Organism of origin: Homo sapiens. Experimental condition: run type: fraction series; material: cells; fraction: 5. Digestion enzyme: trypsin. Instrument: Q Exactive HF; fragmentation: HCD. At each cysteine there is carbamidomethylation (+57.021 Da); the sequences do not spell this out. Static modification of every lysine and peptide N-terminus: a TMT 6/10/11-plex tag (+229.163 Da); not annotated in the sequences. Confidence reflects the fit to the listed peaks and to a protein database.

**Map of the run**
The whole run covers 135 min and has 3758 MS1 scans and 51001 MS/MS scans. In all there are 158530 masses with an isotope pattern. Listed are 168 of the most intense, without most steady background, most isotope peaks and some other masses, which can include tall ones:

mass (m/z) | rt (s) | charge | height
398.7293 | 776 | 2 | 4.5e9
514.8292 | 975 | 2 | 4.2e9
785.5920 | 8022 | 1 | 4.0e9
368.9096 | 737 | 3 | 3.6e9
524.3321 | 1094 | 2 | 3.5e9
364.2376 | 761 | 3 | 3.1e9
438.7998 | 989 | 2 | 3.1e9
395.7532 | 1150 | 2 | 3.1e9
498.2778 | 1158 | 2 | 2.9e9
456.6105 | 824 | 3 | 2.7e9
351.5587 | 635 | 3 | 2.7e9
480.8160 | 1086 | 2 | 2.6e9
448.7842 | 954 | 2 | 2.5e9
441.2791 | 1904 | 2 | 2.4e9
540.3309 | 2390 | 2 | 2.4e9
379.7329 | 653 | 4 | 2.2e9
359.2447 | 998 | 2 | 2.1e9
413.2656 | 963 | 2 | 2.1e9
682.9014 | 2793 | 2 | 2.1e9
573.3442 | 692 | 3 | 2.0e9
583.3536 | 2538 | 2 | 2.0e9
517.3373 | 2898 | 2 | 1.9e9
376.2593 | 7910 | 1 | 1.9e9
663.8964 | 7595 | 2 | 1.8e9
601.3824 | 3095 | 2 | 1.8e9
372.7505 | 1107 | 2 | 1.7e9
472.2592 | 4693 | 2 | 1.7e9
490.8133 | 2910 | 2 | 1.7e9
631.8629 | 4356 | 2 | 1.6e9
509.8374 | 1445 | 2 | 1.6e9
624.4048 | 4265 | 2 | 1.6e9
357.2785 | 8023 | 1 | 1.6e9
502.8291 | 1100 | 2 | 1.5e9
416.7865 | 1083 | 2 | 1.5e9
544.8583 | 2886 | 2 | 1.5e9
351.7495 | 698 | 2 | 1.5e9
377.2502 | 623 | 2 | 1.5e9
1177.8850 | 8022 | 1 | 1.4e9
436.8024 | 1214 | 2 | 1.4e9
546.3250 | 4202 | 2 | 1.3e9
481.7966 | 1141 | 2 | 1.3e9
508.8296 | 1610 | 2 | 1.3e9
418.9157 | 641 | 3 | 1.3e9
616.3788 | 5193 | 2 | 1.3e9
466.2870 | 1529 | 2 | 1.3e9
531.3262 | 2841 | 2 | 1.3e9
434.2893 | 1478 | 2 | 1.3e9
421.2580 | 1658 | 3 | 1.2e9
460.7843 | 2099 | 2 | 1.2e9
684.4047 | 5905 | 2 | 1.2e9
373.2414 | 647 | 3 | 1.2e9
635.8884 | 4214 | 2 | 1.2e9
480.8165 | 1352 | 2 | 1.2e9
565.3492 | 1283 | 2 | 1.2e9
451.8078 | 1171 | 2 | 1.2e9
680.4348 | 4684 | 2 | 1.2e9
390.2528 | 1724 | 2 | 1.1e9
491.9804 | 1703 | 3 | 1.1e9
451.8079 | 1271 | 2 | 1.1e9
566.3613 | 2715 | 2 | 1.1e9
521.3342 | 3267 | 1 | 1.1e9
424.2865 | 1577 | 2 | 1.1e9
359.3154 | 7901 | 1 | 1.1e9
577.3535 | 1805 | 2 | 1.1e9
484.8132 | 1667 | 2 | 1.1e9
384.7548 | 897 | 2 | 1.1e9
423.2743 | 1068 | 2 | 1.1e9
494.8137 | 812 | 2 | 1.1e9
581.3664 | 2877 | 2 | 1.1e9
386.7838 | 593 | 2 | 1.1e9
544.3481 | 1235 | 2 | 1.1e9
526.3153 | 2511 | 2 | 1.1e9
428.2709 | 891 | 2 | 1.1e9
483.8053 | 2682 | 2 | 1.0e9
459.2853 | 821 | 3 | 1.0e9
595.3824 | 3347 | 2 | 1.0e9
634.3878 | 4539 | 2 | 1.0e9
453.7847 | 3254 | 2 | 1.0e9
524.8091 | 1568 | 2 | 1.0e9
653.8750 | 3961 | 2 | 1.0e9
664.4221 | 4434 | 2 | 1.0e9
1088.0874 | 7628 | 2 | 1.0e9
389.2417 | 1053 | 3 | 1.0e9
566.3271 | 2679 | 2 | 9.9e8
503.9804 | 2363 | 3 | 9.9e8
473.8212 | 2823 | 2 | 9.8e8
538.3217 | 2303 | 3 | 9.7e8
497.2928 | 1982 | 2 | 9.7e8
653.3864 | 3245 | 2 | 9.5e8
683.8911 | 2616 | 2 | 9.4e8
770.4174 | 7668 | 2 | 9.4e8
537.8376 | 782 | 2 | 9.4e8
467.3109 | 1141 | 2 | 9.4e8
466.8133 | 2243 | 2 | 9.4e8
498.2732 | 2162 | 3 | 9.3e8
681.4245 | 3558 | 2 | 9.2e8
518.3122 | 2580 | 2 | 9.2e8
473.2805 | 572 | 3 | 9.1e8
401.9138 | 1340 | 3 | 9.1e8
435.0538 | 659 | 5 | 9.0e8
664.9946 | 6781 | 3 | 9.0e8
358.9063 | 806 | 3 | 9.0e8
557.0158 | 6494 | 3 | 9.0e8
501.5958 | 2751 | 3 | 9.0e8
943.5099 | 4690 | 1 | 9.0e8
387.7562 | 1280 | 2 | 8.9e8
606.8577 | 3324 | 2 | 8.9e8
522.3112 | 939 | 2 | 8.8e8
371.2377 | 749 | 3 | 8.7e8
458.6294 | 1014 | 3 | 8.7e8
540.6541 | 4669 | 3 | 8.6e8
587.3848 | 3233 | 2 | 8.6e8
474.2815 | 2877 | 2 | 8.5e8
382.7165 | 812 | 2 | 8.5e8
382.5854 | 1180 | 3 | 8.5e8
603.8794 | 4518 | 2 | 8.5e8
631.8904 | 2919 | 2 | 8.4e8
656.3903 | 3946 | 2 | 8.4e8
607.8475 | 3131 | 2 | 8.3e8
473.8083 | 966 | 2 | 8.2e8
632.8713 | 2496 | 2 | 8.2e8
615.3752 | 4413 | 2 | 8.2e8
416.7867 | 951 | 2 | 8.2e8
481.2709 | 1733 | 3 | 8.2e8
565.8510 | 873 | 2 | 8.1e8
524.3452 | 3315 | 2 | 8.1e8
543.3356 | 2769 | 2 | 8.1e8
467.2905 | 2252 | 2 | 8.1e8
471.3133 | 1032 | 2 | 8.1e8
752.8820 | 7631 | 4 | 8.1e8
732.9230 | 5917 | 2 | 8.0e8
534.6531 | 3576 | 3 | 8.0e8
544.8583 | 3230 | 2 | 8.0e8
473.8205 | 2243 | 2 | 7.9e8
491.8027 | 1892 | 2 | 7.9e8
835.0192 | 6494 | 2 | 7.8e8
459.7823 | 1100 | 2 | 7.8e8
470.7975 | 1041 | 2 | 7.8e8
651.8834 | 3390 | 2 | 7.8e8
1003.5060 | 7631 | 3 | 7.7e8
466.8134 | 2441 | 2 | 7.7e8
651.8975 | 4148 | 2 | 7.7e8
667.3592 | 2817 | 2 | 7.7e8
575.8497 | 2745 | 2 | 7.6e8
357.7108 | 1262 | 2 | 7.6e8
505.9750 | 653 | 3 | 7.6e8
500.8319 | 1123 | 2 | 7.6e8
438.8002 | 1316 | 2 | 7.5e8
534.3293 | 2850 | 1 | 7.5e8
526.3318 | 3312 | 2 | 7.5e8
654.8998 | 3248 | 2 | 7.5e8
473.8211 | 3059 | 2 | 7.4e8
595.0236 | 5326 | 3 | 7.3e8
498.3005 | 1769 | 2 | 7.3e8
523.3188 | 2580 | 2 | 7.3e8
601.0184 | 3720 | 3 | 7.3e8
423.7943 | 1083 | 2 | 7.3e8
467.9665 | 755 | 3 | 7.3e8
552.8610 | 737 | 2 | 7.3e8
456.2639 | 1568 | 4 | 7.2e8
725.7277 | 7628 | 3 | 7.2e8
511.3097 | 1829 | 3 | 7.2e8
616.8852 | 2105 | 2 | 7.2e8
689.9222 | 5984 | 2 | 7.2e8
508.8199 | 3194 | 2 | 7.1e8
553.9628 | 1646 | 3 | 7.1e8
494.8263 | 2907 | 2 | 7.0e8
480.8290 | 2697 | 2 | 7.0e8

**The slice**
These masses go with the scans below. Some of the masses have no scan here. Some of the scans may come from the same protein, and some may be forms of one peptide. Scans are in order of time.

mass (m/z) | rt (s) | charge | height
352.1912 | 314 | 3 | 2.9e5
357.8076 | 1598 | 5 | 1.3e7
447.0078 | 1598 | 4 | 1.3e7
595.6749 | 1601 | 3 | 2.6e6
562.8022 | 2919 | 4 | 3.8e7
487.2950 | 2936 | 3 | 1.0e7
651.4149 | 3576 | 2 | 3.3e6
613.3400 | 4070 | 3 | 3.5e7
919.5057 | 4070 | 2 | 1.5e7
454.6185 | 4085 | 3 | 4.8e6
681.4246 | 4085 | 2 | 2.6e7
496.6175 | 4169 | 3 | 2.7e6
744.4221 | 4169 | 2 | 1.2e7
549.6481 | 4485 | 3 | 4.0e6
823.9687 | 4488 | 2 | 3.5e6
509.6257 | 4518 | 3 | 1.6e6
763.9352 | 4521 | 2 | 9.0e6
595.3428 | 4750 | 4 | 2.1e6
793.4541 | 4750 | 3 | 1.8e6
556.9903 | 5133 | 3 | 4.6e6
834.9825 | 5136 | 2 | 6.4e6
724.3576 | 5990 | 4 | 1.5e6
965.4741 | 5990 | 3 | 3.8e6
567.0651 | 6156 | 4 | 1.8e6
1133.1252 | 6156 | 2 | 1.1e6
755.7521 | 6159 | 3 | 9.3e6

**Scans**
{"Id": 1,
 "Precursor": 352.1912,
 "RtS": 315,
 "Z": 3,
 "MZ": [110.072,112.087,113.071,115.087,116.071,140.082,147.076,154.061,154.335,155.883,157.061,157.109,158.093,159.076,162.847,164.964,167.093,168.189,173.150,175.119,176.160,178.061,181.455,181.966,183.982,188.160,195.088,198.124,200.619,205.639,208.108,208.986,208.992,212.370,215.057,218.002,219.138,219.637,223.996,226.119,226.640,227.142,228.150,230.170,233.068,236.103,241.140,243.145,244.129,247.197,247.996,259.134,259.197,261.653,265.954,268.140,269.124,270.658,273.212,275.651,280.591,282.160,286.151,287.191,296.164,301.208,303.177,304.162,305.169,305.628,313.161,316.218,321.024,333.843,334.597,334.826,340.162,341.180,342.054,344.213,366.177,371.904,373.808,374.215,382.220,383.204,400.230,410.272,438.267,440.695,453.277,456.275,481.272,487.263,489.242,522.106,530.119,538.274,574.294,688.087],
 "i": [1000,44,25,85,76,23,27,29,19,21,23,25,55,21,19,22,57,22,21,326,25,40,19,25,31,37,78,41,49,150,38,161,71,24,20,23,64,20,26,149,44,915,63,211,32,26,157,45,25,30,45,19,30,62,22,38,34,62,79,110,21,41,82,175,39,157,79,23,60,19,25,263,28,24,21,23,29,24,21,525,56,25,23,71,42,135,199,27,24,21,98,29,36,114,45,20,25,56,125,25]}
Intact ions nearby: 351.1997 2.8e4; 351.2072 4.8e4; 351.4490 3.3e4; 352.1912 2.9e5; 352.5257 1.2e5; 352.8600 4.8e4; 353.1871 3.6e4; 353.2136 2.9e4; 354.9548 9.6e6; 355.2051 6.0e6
Call: GGHSSPQR (99%)
Matched peaks: 175.119 is y1, 303.177 is y2, 400.230 is y3, 200.619 is y3^2+, 487.263 is y4, 574.294 is y5, 287.191 is b1, 344.213 is b2, 481.272 is b3, 241.140 is b3^2+, 157.109 is y1-H2O, 158.093 is y1-NH3, 286.151 is y2-NH3, 382.220 is y3-H2O, 383.204 is y3-NH3, 275.651 is b4-H2O^2+, 259.197 is a1, 316.218 is a2, 453.277 is a3, 167.093 is int GH-CO, 195.088 is int GH, 198.124 is int PQ-CO, 226.119 is int PQ, 110.072 is Imm-H, 112.087 is Imm-R-NH3, 230.170 is whole tag

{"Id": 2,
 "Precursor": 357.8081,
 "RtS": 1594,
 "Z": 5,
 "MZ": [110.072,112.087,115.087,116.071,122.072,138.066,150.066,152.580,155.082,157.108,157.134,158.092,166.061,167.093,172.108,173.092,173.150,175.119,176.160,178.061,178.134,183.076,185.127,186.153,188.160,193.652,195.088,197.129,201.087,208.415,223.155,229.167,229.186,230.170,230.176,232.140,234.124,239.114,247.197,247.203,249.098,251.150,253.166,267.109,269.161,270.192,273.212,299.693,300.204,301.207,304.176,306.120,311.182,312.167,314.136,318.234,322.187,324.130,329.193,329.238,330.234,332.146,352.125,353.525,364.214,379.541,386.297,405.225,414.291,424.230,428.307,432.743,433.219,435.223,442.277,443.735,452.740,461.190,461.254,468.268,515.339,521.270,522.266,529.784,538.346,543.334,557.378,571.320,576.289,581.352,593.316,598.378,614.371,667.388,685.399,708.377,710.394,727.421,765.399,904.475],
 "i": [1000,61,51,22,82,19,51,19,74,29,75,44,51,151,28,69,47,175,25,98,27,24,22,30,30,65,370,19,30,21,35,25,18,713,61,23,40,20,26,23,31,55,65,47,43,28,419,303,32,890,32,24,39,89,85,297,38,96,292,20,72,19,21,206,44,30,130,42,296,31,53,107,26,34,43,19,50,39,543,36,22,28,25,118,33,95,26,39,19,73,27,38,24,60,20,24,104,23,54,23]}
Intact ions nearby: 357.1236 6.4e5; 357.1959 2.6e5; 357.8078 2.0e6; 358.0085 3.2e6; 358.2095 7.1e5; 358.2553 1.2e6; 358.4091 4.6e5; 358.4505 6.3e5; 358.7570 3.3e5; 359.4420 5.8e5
Call: AIEALHGHELRPGR (99%)
Matched peaks: 175.119 is y1, 232.140 is y2, 329.193 is y3, 598.378 is y5, 299.693 is y5^2+, 727.421 is y6, 364.214 is y6^2+, 432.743 is y7^2+, 461.254 is y8^2+, 529.784 is y9^2+, 353.525 is y9^3+, 301.207 is b1, 414.291 is b2, 543.334 is b3, 614.371 is b4, 157.108 is y1-H2O, 158.092 is y1-NH3, 311.182 is y3-H2O, 312.167 is y3-NH3, 468.268 is y4-NH3, 581.352 is y5-NH3, 710.394 is y6-NH3, 424.230 is y7-NH3^2+, 904.475 is y8-NH3, 452.740 is y8-NH3^2+, 521.270 is y9-NH3^2+, 273.212 is a1, 386.297 is a2, 515.339 is a3, 155.082 is int PG, 157.134 is int AL-CO, 167.093 is int HG-CO, 173.092 is int EA-CO, 183.076 is int EA-H2O, 185.127 is int AL, 195.088 is int HG, 201.087 is int EA, 223.155 is int LH-CO, 239.114 is int HE-CO, 249.098 is int HE-H2O, 251.150 is int LH, 267.109 is int HE, 270.192 is int LR, 306.120 is int GHE-H2O, 322.187 is int ALH, 324.130 is int GHE, 332.146 is int HGH, 461.190 is int HGHE, 110.072 is Imm-H, 112.087 is Imm-R-NH3, 230.170 is whole tag

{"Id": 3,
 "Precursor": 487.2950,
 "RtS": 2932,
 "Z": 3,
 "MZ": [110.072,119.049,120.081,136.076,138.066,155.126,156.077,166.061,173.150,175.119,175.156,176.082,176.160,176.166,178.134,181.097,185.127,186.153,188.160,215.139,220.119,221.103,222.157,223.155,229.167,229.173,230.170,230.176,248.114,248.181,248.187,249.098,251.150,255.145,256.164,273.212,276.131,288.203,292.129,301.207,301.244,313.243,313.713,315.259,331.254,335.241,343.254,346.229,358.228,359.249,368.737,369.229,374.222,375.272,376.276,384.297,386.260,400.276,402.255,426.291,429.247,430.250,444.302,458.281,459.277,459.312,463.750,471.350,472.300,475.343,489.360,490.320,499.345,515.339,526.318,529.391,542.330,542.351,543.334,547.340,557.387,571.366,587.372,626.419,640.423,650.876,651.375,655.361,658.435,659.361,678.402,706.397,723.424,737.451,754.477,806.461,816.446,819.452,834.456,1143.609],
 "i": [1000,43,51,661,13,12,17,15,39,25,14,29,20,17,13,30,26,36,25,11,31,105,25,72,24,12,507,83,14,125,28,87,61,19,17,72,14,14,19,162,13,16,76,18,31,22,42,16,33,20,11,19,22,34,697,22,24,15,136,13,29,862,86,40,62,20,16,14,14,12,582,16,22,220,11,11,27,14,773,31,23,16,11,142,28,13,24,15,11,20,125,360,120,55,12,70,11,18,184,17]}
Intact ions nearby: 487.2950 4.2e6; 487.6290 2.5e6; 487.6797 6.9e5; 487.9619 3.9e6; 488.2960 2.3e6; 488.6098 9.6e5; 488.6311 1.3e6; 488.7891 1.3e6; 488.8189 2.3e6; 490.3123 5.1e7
Call: AELYQHLK (99%)
Matched peaks: 376.276 is y1, 489.360 is y2, 626.419 is y3, 313.713 is y3^2+, 754.477 is y4, 459.277 is y5^2+, 301.207 is b1, 430.250 is b2, 543.334 is b3, 706.397 is b4, 834.456 is b5, 359.249 is y1-NH3, 471.350 is y2-H2O, 737.451 is y4-NH3, 369.229 is y4-NH3^2+, 816.446 is b5-H2O, 273.212 is a1, 402.255 is a2, 515.339 is a3, 678.402 is a4, 806.461 is a5, 223.155 is int HL-CO, 251.150 is int HL, 292.129 is int YQ, 110.072 is Imm-H, 136.076 is Imm-Y, 230.170 is whole tag

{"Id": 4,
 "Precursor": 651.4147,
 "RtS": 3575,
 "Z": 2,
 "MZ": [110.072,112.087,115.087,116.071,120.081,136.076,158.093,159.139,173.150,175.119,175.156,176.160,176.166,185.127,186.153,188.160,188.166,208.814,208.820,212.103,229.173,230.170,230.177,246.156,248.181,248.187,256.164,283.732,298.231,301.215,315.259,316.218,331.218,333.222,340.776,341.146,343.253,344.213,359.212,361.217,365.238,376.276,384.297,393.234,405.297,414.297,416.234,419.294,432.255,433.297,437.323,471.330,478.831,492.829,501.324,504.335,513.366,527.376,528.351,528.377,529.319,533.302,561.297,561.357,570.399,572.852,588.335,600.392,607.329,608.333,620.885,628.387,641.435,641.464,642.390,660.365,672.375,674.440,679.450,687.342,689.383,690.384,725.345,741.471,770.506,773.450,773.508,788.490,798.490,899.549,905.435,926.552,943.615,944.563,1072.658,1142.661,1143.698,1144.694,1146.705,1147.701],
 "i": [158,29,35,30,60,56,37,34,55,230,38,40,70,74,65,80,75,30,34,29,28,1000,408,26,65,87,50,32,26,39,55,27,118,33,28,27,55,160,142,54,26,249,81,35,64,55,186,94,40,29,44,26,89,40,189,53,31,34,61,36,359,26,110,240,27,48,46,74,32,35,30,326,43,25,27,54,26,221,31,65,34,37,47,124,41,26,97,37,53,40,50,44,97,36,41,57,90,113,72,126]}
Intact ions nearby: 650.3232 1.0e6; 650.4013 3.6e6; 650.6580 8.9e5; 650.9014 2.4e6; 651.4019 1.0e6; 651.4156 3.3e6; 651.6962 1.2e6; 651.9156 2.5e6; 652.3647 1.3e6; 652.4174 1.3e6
Call: EGLVLGQK (99%)
Matched peaks: 376.276 is y1, 504.335 is y2, 561.357 is y3, 674.440 is y4, 773.508 is y5, 943.615 is y7, 359.212 is b1, 416.234 is b2, 529.319 is b3, 628.387 is b4, 741.471 is b5, 798.490 is b6, 926.552 is b7, 331.218 is a1, 501.324 is a3, 600.392 is a4, 230.170 is whole tag

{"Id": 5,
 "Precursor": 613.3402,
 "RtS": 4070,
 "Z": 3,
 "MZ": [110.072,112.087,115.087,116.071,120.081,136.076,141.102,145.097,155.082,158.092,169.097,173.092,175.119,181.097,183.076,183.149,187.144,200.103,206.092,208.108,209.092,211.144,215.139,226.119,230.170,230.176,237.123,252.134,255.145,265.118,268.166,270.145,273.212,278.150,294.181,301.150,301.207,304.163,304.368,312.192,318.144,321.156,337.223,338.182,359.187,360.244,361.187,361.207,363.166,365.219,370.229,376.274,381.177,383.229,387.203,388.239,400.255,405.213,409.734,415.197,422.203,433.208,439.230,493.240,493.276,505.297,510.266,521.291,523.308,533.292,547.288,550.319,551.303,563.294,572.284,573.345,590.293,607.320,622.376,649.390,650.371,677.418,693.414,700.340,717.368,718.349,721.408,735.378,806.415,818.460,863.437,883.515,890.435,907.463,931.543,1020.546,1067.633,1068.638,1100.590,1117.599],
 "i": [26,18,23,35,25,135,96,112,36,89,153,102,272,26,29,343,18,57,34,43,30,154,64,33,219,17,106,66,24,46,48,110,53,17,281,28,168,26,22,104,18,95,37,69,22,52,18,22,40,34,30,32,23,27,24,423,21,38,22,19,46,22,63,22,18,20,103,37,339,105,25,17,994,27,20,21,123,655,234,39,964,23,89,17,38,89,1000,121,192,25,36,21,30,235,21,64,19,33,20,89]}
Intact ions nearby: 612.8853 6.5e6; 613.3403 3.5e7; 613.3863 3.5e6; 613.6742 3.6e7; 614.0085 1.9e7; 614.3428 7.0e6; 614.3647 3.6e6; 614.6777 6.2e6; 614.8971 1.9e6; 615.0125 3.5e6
Call: ASYVAPLTAQPATYR (99%)
Matched peaks: 175.119 is y1, 338.182 is y2, 439.230 is y3, 510.266 is y4, 607.320 is y5, 304.163 is y5^2+, 735.378 is y6, 806.415 is y7, 907.463 is y8, 1020.546 is y9, 1117.599 is y10, 301.207 is b1, 388.239 is b2, 551.303 is b3, 650.371 is b4, 721.408 is b5, 818.460 is b6, 931.543 is b7, 158.092 is y1-NH3, 321.156 is y2-NH3, 422.203 is y3-NH3, 493.240 is y4-NH3, 590.293 is y5-NH3, 717.368 is y6-H2O, 718.349 is y6-NH3, 359.187 is y6-H2O^2+, 890.435 is y8-NH3, 370.229 is b2-H2O, 533.292 is b3-H2O, 273.212 is a1, 360.244 is a2, 523.308 is a3, 622.376 is a4, 693.414 is a5, 141.102 is int AP-CO, 145.097 is int TA-CO, 155.082 is int TA-H2O, 169.097 is int AP, 173.092 is int TA, 183.149 is int PL-CO, 187.144 is int LT-CO, 200.103 is int AQ, 211.144 is int PL, 215.139 is int LT, 226.119 is int QP, 237.123 is int TY-CO, 252.134 is int PAT-H2O, 265.118 is int TY, 268.166 is int VAP, 270.145 is int PAT, 294.181 is int PLT-H2O, 301.150 is int TAQ, 312.192 is int PLT, 383.229 is int APLT, 433.208 is int PATY, 112.087 is Imm-R-NH3, 136.076 is Imm-Y, 230.170 is whole tag

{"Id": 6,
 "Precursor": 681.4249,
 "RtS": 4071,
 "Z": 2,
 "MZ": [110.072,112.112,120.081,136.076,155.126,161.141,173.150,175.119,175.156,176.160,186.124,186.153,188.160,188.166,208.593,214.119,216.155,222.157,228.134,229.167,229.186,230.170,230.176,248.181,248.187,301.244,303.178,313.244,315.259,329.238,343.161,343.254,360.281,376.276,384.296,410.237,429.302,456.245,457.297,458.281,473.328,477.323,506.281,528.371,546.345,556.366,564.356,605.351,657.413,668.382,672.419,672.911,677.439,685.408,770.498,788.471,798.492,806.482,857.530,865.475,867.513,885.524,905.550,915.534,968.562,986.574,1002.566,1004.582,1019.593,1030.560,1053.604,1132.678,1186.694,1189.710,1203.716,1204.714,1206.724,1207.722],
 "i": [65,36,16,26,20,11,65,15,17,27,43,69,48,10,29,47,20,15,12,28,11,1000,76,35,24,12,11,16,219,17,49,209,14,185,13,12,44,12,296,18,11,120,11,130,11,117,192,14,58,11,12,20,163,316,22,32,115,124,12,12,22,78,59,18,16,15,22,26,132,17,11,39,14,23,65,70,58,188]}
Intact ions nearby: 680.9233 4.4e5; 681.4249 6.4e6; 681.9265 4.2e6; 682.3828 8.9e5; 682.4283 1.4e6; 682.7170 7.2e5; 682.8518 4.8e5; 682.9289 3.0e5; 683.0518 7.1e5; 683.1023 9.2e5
Call: INVELSTK (99%)
Matched peaks: 376.276 is y1, 477.323 is y2, 564.356 is y3, 677.439 is y4, 806.482 is y5, 905.550 is y6, 1019.593 is y7, 343.254 is b1, 457.297 is b2, 556.366 is b3, 685.408 is b4, 798.492 is b5, 885.524 is b6, 986.574 is b7, 546.345 is y3-H2O, 788.471 is y5-H2O, 1002.566 is y7-NH3, 668.382 is b4-NH3, 867.513 is b6-H2O, 968.562 is b7-H2O, 315.259 is a1, 429.302 is a2, 528.371 is a3, 657.413 is a4, 770.498 is a5, 857.530 is a6, 672.419 is parent-H2O^2+, 672.911 is parent-NH3^2+, 186.124 is int NV-CO, 214.119 is int NV, 343.161 is int NVE, 456.245 is int NVEL, 230.170 is whole tag

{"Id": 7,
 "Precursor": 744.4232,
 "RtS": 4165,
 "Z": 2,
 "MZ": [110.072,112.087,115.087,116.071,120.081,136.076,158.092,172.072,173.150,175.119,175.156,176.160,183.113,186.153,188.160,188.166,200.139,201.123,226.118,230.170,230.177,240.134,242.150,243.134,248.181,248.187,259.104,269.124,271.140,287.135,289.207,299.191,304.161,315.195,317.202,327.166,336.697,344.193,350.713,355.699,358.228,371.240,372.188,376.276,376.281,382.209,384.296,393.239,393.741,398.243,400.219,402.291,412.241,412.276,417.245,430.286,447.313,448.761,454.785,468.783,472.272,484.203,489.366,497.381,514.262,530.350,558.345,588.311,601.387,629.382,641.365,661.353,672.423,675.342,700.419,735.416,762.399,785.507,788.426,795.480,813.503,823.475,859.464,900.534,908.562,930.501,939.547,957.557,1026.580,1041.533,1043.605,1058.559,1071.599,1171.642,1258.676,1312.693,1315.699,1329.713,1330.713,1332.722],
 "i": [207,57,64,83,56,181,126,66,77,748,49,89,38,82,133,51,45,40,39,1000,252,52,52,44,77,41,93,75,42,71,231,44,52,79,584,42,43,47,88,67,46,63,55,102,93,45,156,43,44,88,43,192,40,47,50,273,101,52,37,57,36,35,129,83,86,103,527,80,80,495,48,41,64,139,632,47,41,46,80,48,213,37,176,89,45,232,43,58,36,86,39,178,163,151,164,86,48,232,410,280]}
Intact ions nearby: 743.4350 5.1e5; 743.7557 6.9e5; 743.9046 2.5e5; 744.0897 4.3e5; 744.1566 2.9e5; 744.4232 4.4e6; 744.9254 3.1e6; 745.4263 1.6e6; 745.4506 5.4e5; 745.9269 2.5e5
Call: SLQAALSGNLER (99%)
Matched peaks: 175.119 is y1, 304.161 is y2, 417.245 is y3, 588.311 is y5, 675.342 is y6, 788.426 is y7, 859.464 is y8, 930.501 is y9, 1058.559 is y10, 1171.642 is y11, 317.202 is b1, 430.286 is b2, 558.345 is b3, 629.382 is b4, 700.419 is b5, 813.503 is b6, 900.534 is b7, 957.557 is b8, 1071.599 is b9, 158.092 is y1-NH3, 287.135 is y2-NH3, 400.219 is y3-NH3, 514.262 is y4-NH3, 1041.533 is y10-NH3, 412.276 is b2-H2O, 939.547 is b8-H2O, 289.207 is a1, 402.291 is a2, 530.350 is a3, 601.387 is a4, 672.423 is a5, 785.507 is a6, 1043.605 is a9, 735.416 is parent-H2O^2+, 172.072 is int GN, 183.113 is int LS-H2O, 201.123 is int LS, 242.150 is int LQ, 243.134 is int LE, 259.104 is int SGN, 271.140 is int QAA, 372.188 is int LSGN, 112.087 is Imm-R-NH3, 230.170 is whole tag

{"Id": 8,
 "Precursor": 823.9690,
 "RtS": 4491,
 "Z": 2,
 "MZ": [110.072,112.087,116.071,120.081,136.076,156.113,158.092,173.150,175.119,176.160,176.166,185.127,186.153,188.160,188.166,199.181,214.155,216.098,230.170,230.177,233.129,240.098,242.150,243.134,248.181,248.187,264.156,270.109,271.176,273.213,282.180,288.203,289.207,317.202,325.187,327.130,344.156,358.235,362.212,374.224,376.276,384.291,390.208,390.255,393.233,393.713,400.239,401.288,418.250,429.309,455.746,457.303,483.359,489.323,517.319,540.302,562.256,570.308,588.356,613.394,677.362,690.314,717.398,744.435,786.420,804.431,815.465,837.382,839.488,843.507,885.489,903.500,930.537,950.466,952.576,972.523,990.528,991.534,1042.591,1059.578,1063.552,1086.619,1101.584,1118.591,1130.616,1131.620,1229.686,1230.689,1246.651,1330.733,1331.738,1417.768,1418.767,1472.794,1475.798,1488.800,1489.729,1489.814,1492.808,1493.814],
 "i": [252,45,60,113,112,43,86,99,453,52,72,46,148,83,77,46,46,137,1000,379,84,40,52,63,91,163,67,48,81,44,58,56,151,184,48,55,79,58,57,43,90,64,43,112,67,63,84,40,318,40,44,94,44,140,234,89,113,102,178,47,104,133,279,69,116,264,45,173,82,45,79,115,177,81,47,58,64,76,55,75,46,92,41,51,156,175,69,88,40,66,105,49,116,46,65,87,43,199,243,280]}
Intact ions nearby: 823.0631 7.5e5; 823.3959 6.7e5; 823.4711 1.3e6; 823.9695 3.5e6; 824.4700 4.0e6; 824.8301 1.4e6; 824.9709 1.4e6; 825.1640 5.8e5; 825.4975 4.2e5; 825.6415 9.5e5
Call: STVAESVSQQILR (99%)
Matched peaks: 175.119 is y1, 288.203 is y2, 401.288 is y3, 744.435 is y6, 843.507 is y7, 930.537 is y8, 1059.578 is y9, 1130.616 is y10, 1229.686 is y11, 1330.733 is y12, 317.202 is b1, 418.250 is b2, 517.319 is b3, 588.356 is b4, 717.398 is b5, 804.431 is b6, 903.500 is b7, 990.528 is b8, 1118.591 is b9, 1246.651 is b10, 158.092 is y1-NH3, 271.176 is y2-NH3, 400.239 is b2-H2O, 786.420 is b6-H2O, 885.489 is b7-H2O, 972.523 is b8-H2O, 289.207 is a1, 390.255 is a2, 489.323 is a3, 344.156 is int SQQ, 112.087 is Imm-R-NH3, 230.170 is whole tag, 991.534 is b8 isotope, 1131.620 is y10 isotope, 1230.689 is y11 isotope, 1331.738 is y12 isotope

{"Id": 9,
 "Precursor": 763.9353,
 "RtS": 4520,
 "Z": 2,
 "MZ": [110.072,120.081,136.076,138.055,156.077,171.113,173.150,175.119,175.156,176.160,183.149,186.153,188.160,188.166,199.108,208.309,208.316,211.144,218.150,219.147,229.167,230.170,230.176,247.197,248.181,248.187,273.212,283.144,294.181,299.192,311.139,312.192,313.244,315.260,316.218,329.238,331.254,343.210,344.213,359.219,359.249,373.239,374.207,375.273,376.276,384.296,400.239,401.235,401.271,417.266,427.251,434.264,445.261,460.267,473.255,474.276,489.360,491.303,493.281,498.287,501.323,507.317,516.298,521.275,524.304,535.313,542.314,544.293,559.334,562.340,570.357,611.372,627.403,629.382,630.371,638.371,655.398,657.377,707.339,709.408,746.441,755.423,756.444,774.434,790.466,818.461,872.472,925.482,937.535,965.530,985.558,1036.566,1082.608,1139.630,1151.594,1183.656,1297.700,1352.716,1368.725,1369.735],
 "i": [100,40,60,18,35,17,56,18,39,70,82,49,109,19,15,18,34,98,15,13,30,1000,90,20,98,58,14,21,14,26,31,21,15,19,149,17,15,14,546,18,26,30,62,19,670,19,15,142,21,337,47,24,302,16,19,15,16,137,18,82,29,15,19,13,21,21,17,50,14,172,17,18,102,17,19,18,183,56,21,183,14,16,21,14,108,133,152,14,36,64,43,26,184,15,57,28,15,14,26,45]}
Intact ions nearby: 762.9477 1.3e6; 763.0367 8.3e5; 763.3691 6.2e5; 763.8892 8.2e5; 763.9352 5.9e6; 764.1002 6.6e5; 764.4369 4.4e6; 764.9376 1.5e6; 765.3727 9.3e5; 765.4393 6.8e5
Call: NTPLYFADK (99%)
Matched peaks: 376.276 is y1, 491.303 is y2, 562.340 is y3, 709.408 is y4, 872.472 is y5, 985.558 is y6, 493.281 is y6^2+, 1082.608 is y7, 1183.656 is y8, 344.213 is b1, 445.261 is b2, 542.314 is b3, 655.398 is b4, 818.461 is b5, 965.530 is b6, 1036.566 is b7, 1151.594 is b8, 359.249 is y1-NH3, 474.276 is y2-NH3, 427.251 is b2-H2O, 524.304 is b3-H2O, 638.371 is b4-NH3, 316.218 is a1, 417.266 is a2, 627.403 is a4, 790.466 is a5, 937.535 is a6, 755.423 is parent-NH3^2+, 171.113 is int TP-CO, 183.149 is int PL-CO, 199.108 is int TP, 211.144 is int PL, 283.144 is int YF-CO, 294.181 is int TPL-H2O, 311.139 is int YF, 312.192 is int TPL, 374.207 is int PLY, 521.275 is int PLYF, 707.339 is int PLYFAD, 120.081 is Imm-F, 136.076 is Imm-Y, 230.170 is whole tag

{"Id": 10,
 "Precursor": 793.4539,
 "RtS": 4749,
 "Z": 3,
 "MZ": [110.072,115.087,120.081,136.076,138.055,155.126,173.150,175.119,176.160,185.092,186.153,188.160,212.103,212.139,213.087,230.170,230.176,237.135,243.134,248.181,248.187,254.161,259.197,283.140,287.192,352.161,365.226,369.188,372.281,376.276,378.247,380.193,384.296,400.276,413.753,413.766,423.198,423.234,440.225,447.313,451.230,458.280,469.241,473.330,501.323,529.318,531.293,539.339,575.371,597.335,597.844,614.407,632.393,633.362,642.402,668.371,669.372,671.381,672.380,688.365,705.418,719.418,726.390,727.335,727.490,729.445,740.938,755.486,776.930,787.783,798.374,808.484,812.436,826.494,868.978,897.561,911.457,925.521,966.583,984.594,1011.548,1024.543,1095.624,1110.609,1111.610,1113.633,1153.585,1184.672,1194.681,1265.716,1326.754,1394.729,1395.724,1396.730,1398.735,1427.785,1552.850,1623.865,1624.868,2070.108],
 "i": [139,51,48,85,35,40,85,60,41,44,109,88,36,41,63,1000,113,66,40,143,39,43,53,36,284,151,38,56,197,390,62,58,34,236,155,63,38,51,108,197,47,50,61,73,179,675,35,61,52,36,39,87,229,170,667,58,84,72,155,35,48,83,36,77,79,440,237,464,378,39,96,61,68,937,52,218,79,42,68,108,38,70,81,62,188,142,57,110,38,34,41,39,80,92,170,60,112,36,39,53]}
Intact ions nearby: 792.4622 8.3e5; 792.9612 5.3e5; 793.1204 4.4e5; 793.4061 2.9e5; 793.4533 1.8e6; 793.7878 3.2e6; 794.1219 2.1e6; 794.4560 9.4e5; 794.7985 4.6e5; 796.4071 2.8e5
Call: GLELLAASEAPRDPPGQAK (99%)
Matched peaks: 376.276 is y1, 447.313 is y2, 575.371 is y3, 632.393 is y4, 729.445 is y5, 365.226 is y5^2+, 826.494 is y6, 413.753 is y6^2+, 1194.681 is y9, 597.844 is y9^2+, 1265.716 is y10, 633.362 is y10^2+, 1623.865 is y14, 812.436 is y14^2+, 868.978 is y15^2+, 925.521 is y16^2+, 287.192 is b1, 400.276 is b2, 529.318 is b3, 642.402 is b4, 755.486 is b5, 897.561 is b7, 984.594 is b8, 1113.633 is b9, 1184.672 is b10, 719.418 is b12^2+, 1552.850 is b13, 776.930 is b13^2+, 966.583 is b8-H2O, 1095.624 is b9-H2O, 259.197 is a1, 372.281 is a2, 501.323 is a3, 614.407 is a4, 727.490 is a5, 787.783 is parent-NH3^3+, 185.092 is int DP-CO, 213.087 is int DP, 243.134 is int LE, 254.161 is int PR, 283.140 is int PGQ, 369.188 is int PRD, 380.193 is int PPGQ, 440.225 is int APRD, 451.230 is int PPGQA, 230.170 is whole tag, 1624.868 is y14 isotope

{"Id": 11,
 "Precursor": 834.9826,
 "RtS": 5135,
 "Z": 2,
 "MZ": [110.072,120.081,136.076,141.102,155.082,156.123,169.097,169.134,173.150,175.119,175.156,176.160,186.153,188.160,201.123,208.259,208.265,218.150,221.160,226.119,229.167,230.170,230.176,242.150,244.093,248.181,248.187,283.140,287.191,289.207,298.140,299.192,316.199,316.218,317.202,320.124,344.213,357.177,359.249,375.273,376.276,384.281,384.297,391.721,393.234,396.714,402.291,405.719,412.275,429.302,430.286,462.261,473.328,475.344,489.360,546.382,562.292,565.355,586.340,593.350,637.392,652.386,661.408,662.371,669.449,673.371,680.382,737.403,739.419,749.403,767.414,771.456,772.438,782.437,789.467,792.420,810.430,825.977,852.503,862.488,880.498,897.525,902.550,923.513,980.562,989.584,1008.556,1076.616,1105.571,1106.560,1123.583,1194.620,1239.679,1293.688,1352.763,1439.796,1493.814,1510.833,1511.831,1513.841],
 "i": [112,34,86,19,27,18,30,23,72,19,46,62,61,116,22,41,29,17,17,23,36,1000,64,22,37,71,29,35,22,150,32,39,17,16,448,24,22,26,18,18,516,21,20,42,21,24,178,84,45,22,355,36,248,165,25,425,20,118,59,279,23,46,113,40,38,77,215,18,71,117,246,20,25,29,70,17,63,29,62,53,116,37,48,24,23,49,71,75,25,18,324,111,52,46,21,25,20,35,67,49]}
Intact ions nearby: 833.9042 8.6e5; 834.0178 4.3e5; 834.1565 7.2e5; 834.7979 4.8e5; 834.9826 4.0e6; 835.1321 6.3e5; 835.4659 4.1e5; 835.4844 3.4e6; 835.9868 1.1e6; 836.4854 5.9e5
Call: SLYSSLQDAVK (99%)
Matched peaks: 376.276 is y1, 475.344 is y2, 546.382 is y3, 661.408 is y4, 789.467 is y5, 902.550 is y6, 989.584 is y7, 1076.616 is y8, 1239.679 is y9, 1352.763 is y10, 317.202 is b1, 430.286 is b2, 593.350 is b3, 680.382 is b4, 767.414 is b5, 880.498 is b6, 1008.556 is b7, 1123.583 is b8, 1194.620 is b9, 1293.688 is b10, 359.249 is y1-NH3, 771.456 is y5-H2O, 772.438 is y5-NH3, 412.275 is b2-H2O, 662.371 is b4-H2O, 749.403 is b5-H2O, 862.488 is b6-H2O, 1105.571 is b8-H2O, 1106.560 is b8-NH3, 289.207 is a1, 402.291 is a2, 565.355 is a3, 652.386 is a4, 739.419 is a5, 852.503 is a6, 980.562 is a7, 825.977 is parent-H2O^2+, 201.123 is int SL, 242.150 is int LQ, 244.093 is int QD, 357.177 is int LQD, 136.076 is Imm-Y, 230.170 is whole tag

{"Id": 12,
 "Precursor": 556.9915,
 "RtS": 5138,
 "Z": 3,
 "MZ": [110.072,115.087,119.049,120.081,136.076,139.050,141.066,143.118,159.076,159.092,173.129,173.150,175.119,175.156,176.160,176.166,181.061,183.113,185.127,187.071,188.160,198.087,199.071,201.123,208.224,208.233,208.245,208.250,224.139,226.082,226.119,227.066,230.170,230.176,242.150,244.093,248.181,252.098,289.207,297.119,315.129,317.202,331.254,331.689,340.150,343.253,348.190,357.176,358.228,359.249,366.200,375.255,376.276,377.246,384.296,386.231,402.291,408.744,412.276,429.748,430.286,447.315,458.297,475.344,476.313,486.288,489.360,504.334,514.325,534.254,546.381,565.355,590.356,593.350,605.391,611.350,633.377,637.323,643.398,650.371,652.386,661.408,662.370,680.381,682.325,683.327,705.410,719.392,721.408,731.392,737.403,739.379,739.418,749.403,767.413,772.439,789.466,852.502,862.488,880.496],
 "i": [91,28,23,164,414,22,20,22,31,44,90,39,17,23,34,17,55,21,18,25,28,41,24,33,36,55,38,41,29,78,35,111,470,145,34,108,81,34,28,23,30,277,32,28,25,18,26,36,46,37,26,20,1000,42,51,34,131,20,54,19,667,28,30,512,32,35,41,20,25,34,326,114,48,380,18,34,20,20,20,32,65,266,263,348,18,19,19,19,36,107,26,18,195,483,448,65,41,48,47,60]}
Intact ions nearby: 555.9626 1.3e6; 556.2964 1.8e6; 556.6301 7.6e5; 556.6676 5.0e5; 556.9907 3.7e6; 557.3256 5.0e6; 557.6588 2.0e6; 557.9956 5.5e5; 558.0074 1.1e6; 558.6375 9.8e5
Same neutral mass as scan 11, in a different charge state and at about the same time. The peaks in common include that scan's b4, b5, b6, y1, y2, y3, y4 and y5.
Call: SLYSSLQDAVK (99%)
Matched peaks: 376.276 is y1, 475.344 is y2, 546.381 is y3, 661.408 is y4, 789.466 is y5, 317.202 is b1, 430.286 is b2, 593.350 is b3, 680.381 is b4, 767.413 is b5, 880.496 is b6, 359.249 is y1-NH3, 643.398 is y4-H2O, 772.439 is y5-NH3, 386.231 is y5-H2O^2+, 486.288 is y7-H2O^2+, 412.276 is b2-H2O, 662.370 is b4-H2O, 749.403 is b5-H2O, 862.488 is b6-H2O, 289.207 is a1, 402.291 is a2, 565.355 is a3, 652.386 is a4, 739.418 is a5, 852.502 is a6, 159.076 is int DA-CO, 173.129 is int SL-CO, 183.113 is int SL-H2O, 187.071 is int DA, 201.123 is int SL, 242.150 is int LQ, 244.093 is int QD, 315.129 is int QDA, 357.176 is int LQD, 136.076 is Imm-Y, 230.170 is whole tag

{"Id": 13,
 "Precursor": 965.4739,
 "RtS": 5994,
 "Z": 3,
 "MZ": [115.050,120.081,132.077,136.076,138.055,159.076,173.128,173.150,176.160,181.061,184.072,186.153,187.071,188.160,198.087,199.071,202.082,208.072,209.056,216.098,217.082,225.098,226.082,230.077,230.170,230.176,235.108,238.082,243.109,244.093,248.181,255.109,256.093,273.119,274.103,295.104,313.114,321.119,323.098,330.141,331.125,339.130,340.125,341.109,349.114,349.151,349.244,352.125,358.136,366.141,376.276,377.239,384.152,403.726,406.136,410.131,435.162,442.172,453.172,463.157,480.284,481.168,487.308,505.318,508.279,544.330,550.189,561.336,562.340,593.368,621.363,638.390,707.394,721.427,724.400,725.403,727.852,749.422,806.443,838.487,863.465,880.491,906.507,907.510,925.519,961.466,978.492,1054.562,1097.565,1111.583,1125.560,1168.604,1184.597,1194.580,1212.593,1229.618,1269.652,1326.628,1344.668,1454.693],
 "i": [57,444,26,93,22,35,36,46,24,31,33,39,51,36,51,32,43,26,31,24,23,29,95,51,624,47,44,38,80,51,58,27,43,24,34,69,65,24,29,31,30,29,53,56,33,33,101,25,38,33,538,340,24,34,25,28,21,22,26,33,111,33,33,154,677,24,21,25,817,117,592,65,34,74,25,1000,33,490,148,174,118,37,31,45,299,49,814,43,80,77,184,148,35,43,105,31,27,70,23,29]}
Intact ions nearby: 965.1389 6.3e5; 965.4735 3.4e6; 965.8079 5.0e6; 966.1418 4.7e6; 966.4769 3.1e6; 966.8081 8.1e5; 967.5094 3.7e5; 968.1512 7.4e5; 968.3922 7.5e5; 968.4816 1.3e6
Call: FMIQGGDFSNQNGTGGESIYGEK (99%)
Matched peaks: 376.276 is y1, 505.318 is y2, 562.340 is y3, 725.403 is y4, 838.487 is y5, 925.519 is y6, 1054.562 is y7, 1111.583 is y8, 1168.604 is y9, 1269.652 is y10, 377.239 is b1, 508.279 is b2, 621.363 is b3, 749.422 is b4, 806.443 is b5, 863.465 is b6, 978.492 is b7, 1125.560 is b8, 1212.593 is b9, 1326.628 is b10, 1454.693 is b11, 487.308 is y2-H2O, 544.330 is y3-H2O, 707.394 is y4-H2O, 907.510 is y6-H2O, 961.466 is b7-NH3, 1194.580 is b9-H2O, 349.244 is a1, 480.284 is a2, 593.368 is a3, 721.427 is a4, 1097.565 is a8, 1184.597 is a9, 115.050 is int GG, 159.076 is int GT, 184.072 is int SN-H2O, 187.071 is int GE, 198.087 is int GTG-H2O, 199.071 is int ES-H2O, 202.082 is int SN, 216.098 is int GTG, 217.082 is int ES, 226.082 is int GGE-H2O, 230.077 is int GGD, 235.108 is int FS, 243.109 is int NQ, 244.093 is int GGE, 255.109 is int NGT-H2O, 256.093 is int GES-H2O, 273.119 is int NGT, 274.103 is int GES, 330.141 is int SNQ, 331.125 is int GGES, 349.151 is int FSN, 358.136 is int QGGD, 120.081 is Imm-F, 136.076 is Imm-Y, 230.170 is whole tag

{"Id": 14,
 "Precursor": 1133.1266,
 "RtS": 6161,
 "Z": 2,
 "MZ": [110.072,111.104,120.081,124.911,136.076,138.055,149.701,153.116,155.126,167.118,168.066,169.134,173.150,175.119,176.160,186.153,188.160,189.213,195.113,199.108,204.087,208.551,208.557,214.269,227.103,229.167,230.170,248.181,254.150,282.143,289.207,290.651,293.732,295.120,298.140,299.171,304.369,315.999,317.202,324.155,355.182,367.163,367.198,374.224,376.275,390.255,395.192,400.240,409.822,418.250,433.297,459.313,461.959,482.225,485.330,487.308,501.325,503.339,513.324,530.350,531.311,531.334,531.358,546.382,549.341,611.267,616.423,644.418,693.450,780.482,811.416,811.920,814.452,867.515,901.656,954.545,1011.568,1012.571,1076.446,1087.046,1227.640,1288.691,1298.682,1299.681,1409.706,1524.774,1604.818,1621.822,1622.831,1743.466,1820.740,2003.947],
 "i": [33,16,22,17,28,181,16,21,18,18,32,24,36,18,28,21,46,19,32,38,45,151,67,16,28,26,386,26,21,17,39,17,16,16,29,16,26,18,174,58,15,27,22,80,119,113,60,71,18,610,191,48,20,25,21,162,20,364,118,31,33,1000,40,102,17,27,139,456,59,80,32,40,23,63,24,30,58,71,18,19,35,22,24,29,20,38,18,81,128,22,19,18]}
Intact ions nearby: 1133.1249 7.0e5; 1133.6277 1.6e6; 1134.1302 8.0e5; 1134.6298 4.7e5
Call: STLLPPEASEGSSSFLGK (99%)
Matched peaks: 376.275 is y1, 433.297 is y2, 546.382 is y3, 693.450 is y4, 780.482 is y5, 867.515 is y6, 954.545 is y7, 1011.568 is y8, 1227.640 is y10, 1298.682 is y11, 1524.774 is y13, 1621.822 is y14, 811.416 is y14^2+, 317.202 is b1, 418.250 is b2, 531.334 is b3, 644.418 is b4, 1409.706 is y12-H2O, 400.240 is b2-H2O, 513.324 is b3-H2O, 289.207 is a1, 390.255 is a2, 503.339 is a3, 616.423 is a4, 167.118 is int PP-CO, 195.113 is int PP, 199.108 is int PE-CO, 227.103 is int PE, 298.140 is int PEA, 324.155 is int PPE, 395.192 is int PPEA, 482.225 is int PPEAS, 611.267 is int PPEASE, 120.081 is Imm-F, 230.170 is whole tag, 811.920 is y14^2+ isotope, 1012.571 is y8 isotope, 1299.681 is y11 isotope, 1622.831 is y14 isotope

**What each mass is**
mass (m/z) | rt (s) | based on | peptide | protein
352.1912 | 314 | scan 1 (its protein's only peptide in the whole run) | GGHSSPQR | PPP1R9A (rests on one peptide)
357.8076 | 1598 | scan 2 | AIEALHGHELRPGR | RBM14
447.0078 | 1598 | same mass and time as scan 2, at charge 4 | AIEALHGHELRPGR | RBM14
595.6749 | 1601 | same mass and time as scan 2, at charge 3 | AIEALHGHELRPGR | RBM14
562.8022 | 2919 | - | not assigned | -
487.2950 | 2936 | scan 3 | AELYQHLK | INTS13
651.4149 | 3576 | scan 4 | EGLVLGQK | ZFYVE16
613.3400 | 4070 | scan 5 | ASYVAPLTAQPATYR | RBM14
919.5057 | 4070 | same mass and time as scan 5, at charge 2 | ASYVAPLTAQPATYR | RBM14
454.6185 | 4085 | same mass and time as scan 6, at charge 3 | INVELSTK | RBM14
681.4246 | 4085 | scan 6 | INVELSTK | RBM14
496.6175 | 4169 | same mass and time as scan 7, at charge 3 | SLQAALSGNLER | ANXA9
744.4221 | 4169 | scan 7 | SLQAALSGNLER | ANXA9
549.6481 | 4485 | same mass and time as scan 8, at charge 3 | STVAESVSQQILR | RPS19BP1
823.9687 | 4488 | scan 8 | STVAESVSQQILR | RPS19BP1
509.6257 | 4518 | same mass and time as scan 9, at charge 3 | NTPLYFADK | ANXA9
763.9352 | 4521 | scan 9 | NTPLYFADK | ANXA9
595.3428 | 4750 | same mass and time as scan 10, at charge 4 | GLELLAASEAPRDPPGQAK | RPS19BP1
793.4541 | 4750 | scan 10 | GLELLAASEAPRDPPGQAK | RPS19BP1
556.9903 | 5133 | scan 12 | SLYSSLQDAVK | ANXA9
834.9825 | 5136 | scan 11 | SLYSSLQDAVK | ANXA9
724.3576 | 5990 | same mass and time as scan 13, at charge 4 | FMIQGGDFSNQNGTGGESIYGEK | PPID
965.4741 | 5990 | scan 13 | FMIQGGDFSNQNGTGGESIYGEK | PPID
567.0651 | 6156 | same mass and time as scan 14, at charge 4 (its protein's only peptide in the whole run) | STLLPPEASEGSSSFLGK | ENDOD1 (rests on one peptide)
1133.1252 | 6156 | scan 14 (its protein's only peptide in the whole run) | STLLPPEASEGSSSFLGK | ENDOD1 (rests on one peptide)
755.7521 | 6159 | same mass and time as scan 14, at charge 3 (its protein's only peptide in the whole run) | STLLPPEASEGSSSFLGK | ENDOD1 (rests on one peptide)

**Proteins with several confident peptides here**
- Scans 2, 5 and 6: 3 peptides of RNA-binding protein 14 (RBM14, Q96PK6). These scans cover residues 51-64, 142-149 and 224-238 of its 669 residues.
- Scans 7, 9, 11 and 12: 3 peptides of Annexin A9 (ANXA9, O76027). These scans cover residues 94-105, 270-278 and 319-329 of its 345 residues.
- Scans 8 and 10: 2 peptides of Active regulator of SIRT1 (RPS19BP1, Q86WX3). These scans cover residues 9-27 and 84-96 of its 136 residues.